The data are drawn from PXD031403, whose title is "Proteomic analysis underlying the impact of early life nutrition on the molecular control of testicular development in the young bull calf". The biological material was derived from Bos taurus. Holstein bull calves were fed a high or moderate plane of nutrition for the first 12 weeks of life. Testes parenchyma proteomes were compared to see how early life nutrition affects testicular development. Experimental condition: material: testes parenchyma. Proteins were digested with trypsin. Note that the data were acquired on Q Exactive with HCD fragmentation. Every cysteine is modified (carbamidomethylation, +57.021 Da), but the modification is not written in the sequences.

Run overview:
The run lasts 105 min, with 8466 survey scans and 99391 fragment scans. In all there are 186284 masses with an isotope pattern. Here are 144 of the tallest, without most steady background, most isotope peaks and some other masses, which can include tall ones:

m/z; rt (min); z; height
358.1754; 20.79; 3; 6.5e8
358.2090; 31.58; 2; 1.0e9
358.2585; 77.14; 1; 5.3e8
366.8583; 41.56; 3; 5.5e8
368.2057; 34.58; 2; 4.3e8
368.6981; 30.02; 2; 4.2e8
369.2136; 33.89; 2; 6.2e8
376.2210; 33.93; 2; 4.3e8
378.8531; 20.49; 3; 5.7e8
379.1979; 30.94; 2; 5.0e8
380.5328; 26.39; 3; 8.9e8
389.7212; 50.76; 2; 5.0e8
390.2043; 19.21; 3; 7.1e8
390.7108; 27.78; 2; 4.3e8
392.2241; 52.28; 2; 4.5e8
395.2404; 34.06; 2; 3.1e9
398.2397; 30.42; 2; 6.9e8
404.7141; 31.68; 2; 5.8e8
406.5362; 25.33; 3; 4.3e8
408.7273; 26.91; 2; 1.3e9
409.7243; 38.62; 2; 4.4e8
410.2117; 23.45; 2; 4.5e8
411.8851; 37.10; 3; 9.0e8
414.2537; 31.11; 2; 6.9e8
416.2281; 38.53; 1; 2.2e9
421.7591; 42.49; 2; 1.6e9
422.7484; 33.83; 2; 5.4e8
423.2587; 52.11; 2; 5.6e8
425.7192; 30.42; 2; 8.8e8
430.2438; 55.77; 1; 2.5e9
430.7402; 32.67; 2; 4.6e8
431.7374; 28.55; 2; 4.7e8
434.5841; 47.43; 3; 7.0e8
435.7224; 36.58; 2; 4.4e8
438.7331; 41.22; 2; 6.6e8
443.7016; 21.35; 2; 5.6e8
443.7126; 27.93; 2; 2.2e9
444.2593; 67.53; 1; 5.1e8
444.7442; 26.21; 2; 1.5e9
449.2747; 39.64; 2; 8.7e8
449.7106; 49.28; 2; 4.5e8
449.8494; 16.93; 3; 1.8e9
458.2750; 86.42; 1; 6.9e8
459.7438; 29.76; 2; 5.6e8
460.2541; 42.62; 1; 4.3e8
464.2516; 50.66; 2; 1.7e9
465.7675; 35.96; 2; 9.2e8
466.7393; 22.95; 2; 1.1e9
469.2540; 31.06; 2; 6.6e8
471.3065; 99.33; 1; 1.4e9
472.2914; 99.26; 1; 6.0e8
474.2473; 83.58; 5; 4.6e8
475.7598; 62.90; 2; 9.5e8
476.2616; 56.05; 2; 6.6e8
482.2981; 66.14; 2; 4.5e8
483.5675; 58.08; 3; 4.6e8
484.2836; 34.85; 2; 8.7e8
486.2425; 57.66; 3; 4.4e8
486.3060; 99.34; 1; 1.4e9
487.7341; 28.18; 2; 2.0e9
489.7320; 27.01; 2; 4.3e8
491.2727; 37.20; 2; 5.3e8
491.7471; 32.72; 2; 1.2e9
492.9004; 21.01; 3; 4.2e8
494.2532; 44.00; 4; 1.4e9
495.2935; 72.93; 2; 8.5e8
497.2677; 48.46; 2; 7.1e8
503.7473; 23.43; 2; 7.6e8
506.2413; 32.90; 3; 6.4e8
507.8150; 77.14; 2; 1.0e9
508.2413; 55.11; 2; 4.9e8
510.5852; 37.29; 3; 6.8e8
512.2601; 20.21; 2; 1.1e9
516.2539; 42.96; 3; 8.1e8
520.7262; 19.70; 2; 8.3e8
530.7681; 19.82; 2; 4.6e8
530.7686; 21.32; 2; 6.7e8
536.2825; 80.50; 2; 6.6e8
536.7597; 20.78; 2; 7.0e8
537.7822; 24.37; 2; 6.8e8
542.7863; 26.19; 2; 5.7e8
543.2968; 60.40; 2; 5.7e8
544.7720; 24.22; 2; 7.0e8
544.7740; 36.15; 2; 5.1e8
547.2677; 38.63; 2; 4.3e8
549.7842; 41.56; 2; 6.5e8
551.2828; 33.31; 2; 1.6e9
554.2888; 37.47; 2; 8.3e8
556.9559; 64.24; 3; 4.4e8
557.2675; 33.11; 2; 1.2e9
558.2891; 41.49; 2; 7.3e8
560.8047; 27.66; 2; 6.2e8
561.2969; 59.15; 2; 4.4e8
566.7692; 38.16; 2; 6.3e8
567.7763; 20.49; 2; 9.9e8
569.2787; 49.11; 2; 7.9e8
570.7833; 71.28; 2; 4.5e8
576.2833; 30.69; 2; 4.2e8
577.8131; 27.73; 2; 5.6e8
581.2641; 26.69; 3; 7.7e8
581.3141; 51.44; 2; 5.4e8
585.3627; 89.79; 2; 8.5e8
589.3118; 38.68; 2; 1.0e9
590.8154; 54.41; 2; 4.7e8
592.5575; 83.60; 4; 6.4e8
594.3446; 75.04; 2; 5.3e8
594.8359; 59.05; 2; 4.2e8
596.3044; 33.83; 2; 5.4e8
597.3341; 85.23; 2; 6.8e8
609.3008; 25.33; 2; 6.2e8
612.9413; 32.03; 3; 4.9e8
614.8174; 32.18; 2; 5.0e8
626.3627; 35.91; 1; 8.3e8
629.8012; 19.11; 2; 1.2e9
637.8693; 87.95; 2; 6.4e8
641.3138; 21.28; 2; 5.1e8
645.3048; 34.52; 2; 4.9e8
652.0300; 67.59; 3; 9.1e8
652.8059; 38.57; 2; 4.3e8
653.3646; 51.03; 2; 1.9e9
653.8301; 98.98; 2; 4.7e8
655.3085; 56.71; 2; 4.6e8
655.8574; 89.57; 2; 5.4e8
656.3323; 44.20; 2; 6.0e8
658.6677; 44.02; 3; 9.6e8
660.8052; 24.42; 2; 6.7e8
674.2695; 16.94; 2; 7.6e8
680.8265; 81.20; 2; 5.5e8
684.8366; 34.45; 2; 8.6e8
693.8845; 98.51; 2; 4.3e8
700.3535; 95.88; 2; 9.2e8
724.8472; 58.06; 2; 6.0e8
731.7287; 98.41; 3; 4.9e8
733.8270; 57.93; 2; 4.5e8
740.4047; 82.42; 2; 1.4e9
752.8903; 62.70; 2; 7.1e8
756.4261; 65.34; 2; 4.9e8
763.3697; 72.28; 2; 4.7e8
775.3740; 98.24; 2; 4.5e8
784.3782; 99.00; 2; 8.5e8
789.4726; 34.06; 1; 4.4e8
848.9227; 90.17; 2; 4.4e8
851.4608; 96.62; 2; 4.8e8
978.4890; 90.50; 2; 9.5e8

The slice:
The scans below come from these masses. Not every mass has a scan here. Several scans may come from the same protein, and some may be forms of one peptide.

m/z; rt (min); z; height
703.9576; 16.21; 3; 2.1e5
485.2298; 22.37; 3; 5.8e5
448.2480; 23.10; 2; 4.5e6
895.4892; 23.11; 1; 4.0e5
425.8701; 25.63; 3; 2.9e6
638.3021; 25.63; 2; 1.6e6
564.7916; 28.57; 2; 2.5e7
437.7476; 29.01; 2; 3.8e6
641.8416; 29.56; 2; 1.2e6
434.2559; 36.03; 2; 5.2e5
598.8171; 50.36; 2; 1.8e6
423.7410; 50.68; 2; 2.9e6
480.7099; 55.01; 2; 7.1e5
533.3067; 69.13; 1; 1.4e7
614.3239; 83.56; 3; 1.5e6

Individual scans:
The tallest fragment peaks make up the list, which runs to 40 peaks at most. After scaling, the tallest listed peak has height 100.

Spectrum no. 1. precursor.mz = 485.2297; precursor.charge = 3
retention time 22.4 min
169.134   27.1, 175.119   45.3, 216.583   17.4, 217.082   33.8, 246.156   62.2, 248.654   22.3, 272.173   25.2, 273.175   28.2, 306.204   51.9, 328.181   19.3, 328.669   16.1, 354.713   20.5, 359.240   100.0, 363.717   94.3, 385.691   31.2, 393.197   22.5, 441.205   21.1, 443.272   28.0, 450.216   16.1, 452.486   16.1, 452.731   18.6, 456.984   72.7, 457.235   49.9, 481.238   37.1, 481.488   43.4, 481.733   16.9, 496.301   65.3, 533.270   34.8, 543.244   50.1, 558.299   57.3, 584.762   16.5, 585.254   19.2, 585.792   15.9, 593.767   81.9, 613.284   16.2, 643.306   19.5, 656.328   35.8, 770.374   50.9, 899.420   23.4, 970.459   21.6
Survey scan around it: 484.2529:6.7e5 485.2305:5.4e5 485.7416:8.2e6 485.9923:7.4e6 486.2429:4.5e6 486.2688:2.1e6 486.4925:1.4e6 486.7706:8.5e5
Proposed sequence: EVCPDTQYTGRK
Probability correct: 0.60
From: 18S rRNA (guanine-N(7))-methyltransferase (BUD23, Q58DP0), if the peptide is right
Fragment ions: 533.270 -> y9++ | 443.272 -> y4-H2O | 613.284 -> y10++
Probable second peptide in the scan: DGTRKPVTDAENCHLAR (4+, m/z 485.74): 175.119 -> y1 | 246.156 -> y2 | 359.240 -> y3 | 496.301 -> y4 | 558.299 -> b5 | 656.328 -> y5 | 770.374 -> y6 | 899.420 -> y7 | 970.459 -> y8

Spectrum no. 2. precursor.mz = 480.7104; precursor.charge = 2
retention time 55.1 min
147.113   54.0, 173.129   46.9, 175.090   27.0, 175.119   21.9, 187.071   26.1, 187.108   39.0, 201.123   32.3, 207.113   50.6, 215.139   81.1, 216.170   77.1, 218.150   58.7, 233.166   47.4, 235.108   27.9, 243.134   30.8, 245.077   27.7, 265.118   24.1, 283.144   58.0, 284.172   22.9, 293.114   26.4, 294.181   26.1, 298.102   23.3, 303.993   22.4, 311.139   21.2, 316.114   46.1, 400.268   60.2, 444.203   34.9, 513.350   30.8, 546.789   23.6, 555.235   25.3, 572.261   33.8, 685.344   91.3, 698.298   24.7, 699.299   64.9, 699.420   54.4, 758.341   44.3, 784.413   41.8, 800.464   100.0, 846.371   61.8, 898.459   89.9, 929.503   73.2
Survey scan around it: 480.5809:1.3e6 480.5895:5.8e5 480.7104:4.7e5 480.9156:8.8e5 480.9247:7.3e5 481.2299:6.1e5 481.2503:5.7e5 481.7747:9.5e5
Proposed sequence: AMFDSDFK
Probability correct: 0.55
From: PCI domain-containing protein 2 (PCID2, Q2TBN6), if the peptide is right
Fragment ions: 147.113 -> y1 | 758.341 -> y6 | 175.090 -> a2 | 294.181 -> y2

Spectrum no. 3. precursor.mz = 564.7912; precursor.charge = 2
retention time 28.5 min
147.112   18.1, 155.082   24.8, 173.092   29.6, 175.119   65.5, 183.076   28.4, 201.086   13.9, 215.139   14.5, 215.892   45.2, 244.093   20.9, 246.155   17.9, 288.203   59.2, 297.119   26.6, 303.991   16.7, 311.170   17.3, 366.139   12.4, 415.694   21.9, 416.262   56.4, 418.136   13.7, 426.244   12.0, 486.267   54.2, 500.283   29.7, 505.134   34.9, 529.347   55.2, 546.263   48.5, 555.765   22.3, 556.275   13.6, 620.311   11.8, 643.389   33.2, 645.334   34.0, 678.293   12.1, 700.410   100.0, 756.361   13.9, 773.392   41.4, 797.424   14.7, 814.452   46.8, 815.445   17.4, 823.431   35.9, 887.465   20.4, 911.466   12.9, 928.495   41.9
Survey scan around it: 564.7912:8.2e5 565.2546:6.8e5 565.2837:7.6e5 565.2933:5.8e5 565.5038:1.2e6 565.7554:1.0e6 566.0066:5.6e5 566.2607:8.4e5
Proposed sequence: EANNGNLQLR
Probability correct: 0.99
From: Lupus La protein homolog (SSB, P10881)
Fragment ions: 700.410 -> y6 | 175.119 -> y1 | 288.203 -> y2 | 416.262 -> y3 | 529.347 -> y4 | 814.452 -> y7 | 928.495 -> y8 | 643.389 -> y5 | 173.092 -> a2 | 183.076 -> b2-H2O | 297.119 -> b3-H2O | 797.424 -> y7-NH3 | 201.086 -> b2 | 556.275 -> precursor-NH3++ | 911.466 -> y8-NH3
Probable second peptide in the scan: ADGLQVGQDAR (2+, m/z 565.29): 244.093 -> b3 | 246.155 -> y2 | 546.263 -> y5 | 645.334 -> y6 | 773.392 -> y7

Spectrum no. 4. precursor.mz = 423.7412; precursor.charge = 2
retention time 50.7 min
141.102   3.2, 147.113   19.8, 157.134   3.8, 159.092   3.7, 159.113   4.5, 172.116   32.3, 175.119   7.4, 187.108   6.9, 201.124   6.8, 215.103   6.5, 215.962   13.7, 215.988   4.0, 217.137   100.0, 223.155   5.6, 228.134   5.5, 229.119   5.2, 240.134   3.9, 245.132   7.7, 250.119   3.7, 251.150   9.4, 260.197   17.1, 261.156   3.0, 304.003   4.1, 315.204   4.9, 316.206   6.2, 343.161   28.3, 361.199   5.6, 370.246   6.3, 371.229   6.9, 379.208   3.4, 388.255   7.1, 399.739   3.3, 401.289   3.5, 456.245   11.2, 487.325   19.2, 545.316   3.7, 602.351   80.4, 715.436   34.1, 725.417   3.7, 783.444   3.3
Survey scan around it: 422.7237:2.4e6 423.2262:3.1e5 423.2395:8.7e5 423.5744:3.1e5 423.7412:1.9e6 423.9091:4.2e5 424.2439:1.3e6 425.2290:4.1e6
Proposed sequence: MIDVQIK
Probability correct: 0.99
From: 18S rRNA (guanine-N(7))-methyltransferase (BUD23, Q58DP0)
Fragment ions: 217.137 -> a2 | 602.351 -> y5 | 715.436 -> y6 | 343.161 -> int(DVQ) | 147.113 -> y1 | 487.325 -> y4 | 260.197 -> y2 | 456.245 -> int(IDVQ) | 245.132 -> b2 | 388.255 -> y3 | 187.108 -> int(DV-CO) | 371.229 -> y3-NH3 | 201.124 -> int(ID-CO) | 215.103 -> int(DV) | 370.246 -> y3-H2O | 228.134 -> int(VQ) | 229.119 -> int(ID)

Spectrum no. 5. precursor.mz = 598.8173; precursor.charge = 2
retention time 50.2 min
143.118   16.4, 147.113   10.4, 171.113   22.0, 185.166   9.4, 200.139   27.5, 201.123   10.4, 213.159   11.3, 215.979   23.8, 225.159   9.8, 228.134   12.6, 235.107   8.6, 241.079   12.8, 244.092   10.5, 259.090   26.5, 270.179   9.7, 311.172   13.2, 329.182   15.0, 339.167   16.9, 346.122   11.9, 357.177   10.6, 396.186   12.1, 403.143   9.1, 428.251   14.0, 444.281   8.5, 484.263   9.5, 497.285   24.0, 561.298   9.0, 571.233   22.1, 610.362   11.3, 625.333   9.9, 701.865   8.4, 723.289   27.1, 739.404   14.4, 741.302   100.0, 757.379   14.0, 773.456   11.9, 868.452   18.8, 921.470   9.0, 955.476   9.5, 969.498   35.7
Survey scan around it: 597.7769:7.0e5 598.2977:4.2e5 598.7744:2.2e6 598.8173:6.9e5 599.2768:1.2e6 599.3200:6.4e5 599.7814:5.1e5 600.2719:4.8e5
Proposed sequence: NLTEELPQPR
Probability correct: 0.99
From: Large ribosomal subunit protein uL13m (MRPL13, Q3SYS1)
Fragment ions: 969.498 -> y8 | 200.139 -> a2 | 497.285 -> y4 | 868.452 -> y7 | 329.182 -> b3 | 739.404 -> y6 | 311.172 -> b3-H2O | 228.134 -> b2 | 610.362 -> y5

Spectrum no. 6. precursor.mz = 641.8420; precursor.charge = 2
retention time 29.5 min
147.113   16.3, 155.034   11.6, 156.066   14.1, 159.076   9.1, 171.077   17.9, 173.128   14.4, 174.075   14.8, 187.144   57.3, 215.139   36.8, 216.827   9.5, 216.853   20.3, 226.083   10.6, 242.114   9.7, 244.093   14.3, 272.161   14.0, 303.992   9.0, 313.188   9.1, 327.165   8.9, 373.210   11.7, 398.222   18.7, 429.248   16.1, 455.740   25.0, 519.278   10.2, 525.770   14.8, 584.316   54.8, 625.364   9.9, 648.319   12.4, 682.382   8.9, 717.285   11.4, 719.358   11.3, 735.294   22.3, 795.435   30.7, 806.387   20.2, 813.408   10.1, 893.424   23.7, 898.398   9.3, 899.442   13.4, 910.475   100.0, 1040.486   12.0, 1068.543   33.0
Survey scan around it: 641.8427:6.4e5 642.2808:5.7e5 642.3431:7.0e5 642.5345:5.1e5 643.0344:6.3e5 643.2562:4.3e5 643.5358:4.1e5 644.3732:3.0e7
Proposed sequence: TLGTPTQPGSAPR
Probability correct: 0.90
From: Nucleoporin NUP53 (NUP35, F6QU27)
Fragment ions: 910.475 -> y9 | 187.144 -> a2 | 584.316 -> y6 | 215.139 -> b2 | 1068.543 -> y11 | 455.740 -> y9++ | 525.770 -> y11-H2O++ | 272.161 -> b3 | 373.210 -> b4 | 242.114 -> int(PGS) | 159.076 -> int(GT) | 327.165 -> int(PTQ)

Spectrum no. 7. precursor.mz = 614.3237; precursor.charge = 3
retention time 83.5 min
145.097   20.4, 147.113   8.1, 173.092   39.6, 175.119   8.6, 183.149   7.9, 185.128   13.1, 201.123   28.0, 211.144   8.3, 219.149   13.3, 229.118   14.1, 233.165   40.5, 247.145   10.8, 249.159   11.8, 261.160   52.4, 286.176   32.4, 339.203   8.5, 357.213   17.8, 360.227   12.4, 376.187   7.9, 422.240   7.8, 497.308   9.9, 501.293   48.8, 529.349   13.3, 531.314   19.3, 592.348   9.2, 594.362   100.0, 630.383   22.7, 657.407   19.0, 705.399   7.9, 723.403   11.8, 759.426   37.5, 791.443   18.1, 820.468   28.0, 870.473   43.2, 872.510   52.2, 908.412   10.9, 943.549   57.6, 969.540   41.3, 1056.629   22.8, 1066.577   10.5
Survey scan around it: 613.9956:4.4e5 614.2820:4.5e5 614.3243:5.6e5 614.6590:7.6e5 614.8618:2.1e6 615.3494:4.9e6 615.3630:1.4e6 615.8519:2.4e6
Proposed sequence: NPVPAQDDALYQQLLR
Probability correct: 0.90
From: Chloride intracellular channel protein 3 (CLIC3, A6QL90)
Fragment ions: 820.468 -> y6 | 657.407 -> y5 | 529.349 -> y4 | 908.412 -> b9 | 175.119 -> y1

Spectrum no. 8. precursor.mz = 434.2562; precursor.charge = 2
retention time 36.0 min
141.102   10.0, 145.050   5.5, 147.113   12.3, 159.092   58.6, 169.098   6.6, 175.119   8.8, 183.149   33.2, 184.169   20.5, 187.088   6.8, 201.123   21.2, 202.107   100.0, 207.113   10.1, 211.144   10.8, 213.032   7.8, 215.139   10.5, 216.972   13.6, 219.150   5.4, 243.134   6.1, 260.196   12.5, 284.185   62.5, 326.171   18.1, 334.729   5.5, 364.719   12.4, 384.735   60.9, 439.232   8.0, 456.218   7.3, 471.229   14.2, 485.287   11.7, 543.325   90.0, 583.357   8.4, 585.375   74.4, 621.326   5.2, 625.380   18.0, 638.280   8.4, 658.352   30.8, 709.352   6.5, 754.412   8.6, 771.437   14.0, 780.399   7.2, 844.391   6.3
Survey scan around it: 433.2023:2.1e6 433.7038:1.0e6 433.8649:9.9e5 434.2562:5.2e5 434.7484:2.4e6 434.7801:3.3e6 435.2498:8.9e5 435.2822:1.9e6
Proposed sequence: LESILHR
Probability correct: 0.55
Other contenders: LESLLHR (0.20); IETVRIH (0.10)
From: Receptor protein-tyrosine kinase (EGFR, A0A3Q1MHB0) (or a close relative), if the peptide is right
Fragment ions under the best match: 625.380 -> y5 | 215.139 -> a2 | 175.119 -> y1 | 754.412 -> y6 | 243.134 -> b2

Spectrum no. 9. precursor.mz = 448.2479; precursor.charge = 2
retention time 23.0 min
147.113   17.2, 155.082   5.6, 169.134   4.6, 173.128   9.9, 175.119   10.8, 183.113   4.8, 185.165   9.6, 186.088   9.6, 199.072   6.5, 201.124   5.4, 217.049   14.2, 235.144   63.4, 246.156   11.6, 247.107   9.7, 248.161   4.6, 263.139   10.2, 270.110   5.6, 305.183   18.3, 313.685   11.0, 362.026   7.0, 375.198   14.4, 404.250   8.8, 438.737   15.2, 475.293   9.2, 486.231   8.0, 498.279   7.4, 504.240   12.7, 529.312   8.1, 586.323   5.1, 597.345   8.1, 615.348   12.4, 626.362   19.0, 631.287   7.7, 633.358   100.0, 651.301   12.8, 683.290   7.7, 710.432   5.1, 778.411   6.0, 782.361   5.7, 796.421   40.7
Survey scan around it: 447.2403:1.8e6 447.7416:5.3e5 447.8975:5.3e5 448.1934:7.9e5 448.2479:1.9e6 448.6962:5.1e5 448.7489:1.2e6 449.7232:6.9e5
Proposed sequence: VYGTAVGTK
Probability correct: 0.99
From: Pre-mRNA 3'-end-processing factor FIP1 (FIP1L1, A0AAA9SU47)
Fragment ions: 633.358 -> y7 | 235.144 -> a2 | 796.421 -> y8 | 305.183 -> y3 | 147.113 -> y1 | 615.348 -> y7-H2O | 263.139 -> b2 | 475.293 -> y5 | 404.250 -> y4 | 778.411 -> y8-H2O | 248.161 -> y2

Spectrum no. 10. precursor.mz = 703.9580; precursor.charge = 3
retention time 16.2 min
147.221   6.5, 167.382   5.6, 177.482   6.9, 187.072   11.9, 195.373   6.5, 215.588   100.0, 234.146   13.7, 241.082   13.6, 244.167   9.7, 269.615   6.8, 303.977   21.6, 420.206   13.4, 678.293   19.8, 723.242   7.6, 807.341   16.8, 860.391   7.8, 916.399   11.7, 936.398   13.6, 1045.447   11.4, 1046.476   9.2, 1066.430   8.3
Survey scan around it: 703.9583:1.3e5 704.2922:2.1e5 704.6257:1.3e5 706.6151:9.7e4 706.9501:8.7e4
Proposed sequence: KAEQGSEEGEEEEEEGESK
Probability correct: 0.90
From: ATP-binding cassette sub-family F member 1 (ABCF1, A0A3Q1NB13)
Fragment ions: 678.293 -> y6 | 807.341 -> y7 | 234.146 -> y2 | 936.398 -> y8 | 420.206 -> y4 | 916.399 -> b9 | 1045.447 -> b10

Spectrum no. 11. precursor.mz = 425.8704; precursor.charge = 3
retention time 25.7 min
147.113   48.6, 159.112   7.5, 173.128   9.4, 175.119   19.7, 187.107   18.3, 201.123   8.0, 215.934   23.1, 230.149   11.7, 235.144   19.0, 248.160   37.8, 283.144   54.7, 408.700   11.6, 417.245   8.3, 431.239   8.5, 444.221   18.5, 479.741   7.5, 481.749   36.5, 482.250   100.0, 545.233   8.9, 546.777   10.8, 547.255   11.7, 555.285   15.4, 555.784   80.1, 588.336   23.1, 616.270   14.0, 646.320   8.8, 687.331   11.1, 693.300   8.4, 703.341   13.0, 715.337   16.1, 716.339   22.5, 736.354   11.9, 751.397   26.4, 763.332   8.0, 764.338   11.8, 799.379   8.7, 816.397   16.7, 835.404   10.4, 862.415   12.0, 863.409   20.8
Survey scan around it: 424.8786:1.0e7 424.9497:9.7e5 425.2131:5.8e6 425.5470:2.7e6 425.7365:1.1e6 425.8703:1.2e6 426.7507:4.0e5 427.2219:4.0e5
Proposed sequence: ESTAAGNDVFHK
Probability correct: 0.90
From: Chloride intracellular channel protein 3 (CLIC3, A6QL90)
Fragment ions: 147.113 -> y1 | 444.221 -> y8++ | 816.397 -> y7 | 408.700 -> y7++ | 799.379 -> y7-NH3 | 431.239 -> y3 | 479.741 -> y9++

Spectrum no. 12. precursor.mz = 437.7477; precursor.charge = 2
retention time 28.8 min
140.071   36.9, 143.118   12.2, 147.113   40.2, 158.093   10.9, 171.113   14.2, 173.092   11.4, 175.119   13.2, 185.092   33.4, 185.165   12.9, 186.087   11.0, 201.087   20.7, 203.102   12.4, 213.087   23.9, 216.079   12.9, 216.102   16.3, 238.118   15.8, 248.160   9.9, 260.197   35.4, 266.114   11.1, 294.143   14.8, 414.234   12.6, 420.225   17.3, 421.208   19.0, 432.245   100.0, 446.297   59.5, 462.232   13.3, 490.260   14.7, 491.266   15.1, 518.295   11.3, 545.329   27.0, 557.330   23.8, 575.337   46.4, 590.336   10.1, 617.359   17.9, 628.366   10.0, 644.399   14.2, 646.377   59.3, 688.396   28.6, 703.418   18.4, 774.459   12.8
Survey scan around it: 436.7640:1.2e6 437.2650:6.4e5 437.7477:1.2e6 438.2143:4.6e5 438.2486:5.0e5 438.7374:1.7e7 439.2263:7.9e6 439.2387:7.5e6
Proposed sequence: ETVLPSTK
Probability correct: 0.98
From: Pre-mRNA 3'-end-processing factor FIP1 (FIP1L1, A0AAA9SU47)
Fragment ions: 432.245 -> y4 | 147.113 -> y1 | 545.329 -> y5 | 213.087 -> b2-H2O | 644.399 -> y6 | 414.234 -> y4-H2O | 203.102 -> a2 | 248.160 -> y2

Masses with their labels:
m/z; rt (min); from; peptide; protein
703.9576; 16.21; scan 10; KAEQGSEEGEEEEEEGESK; ABCF1
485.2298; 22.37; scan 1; EVCPDTQYTGRK (uncertain); BUD23, if the peptide is right
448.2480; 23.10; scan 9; VYGTAVGTK; FIP1L1
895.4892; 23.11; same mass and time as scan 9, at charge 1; VYGTAVGTK; FIP1L1
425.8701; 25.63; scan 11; ESTAAGNDVFHK; CLIC3
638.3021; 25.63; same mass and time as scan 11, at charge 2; ESTAAGNDVFHK; CLIC3
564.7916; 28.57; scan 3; EANNGNLQLR; SSB
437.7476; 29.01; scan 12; ETVLPSTK; FIP1L1
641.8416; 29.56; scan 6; TLGTPTQPGSAPR; NUP35
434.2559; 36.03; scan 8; LESILHR (uncertain); EGFR (or a close relative), if the peptide is right
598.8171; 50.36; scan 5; NLTEELPQPR; MRPL13
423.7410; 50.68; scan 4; MIDVQIK; BUD23
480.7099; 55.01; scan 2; AMFDSDFK (uncertain); PCID2, if the peptide is right
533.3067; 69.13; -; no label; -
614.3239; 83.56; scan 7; NPVPAQDDALYQQLLR; CLIC3

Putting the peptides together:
- Scans 7 and 11: 2 peptides of Chloride intracellular channel protein 3 (CLIC3, A6QL90). These scans cover residues 101-112 and 119-134 of its 237 residues.
- Scans 9 and 12: 2 peptides of Pre-mRNA 3'-end-processing factor FIP1 (FIP1L1, A0AAA9SU47). These scans cover residues 128-136 and 248-255 of its 559 residues.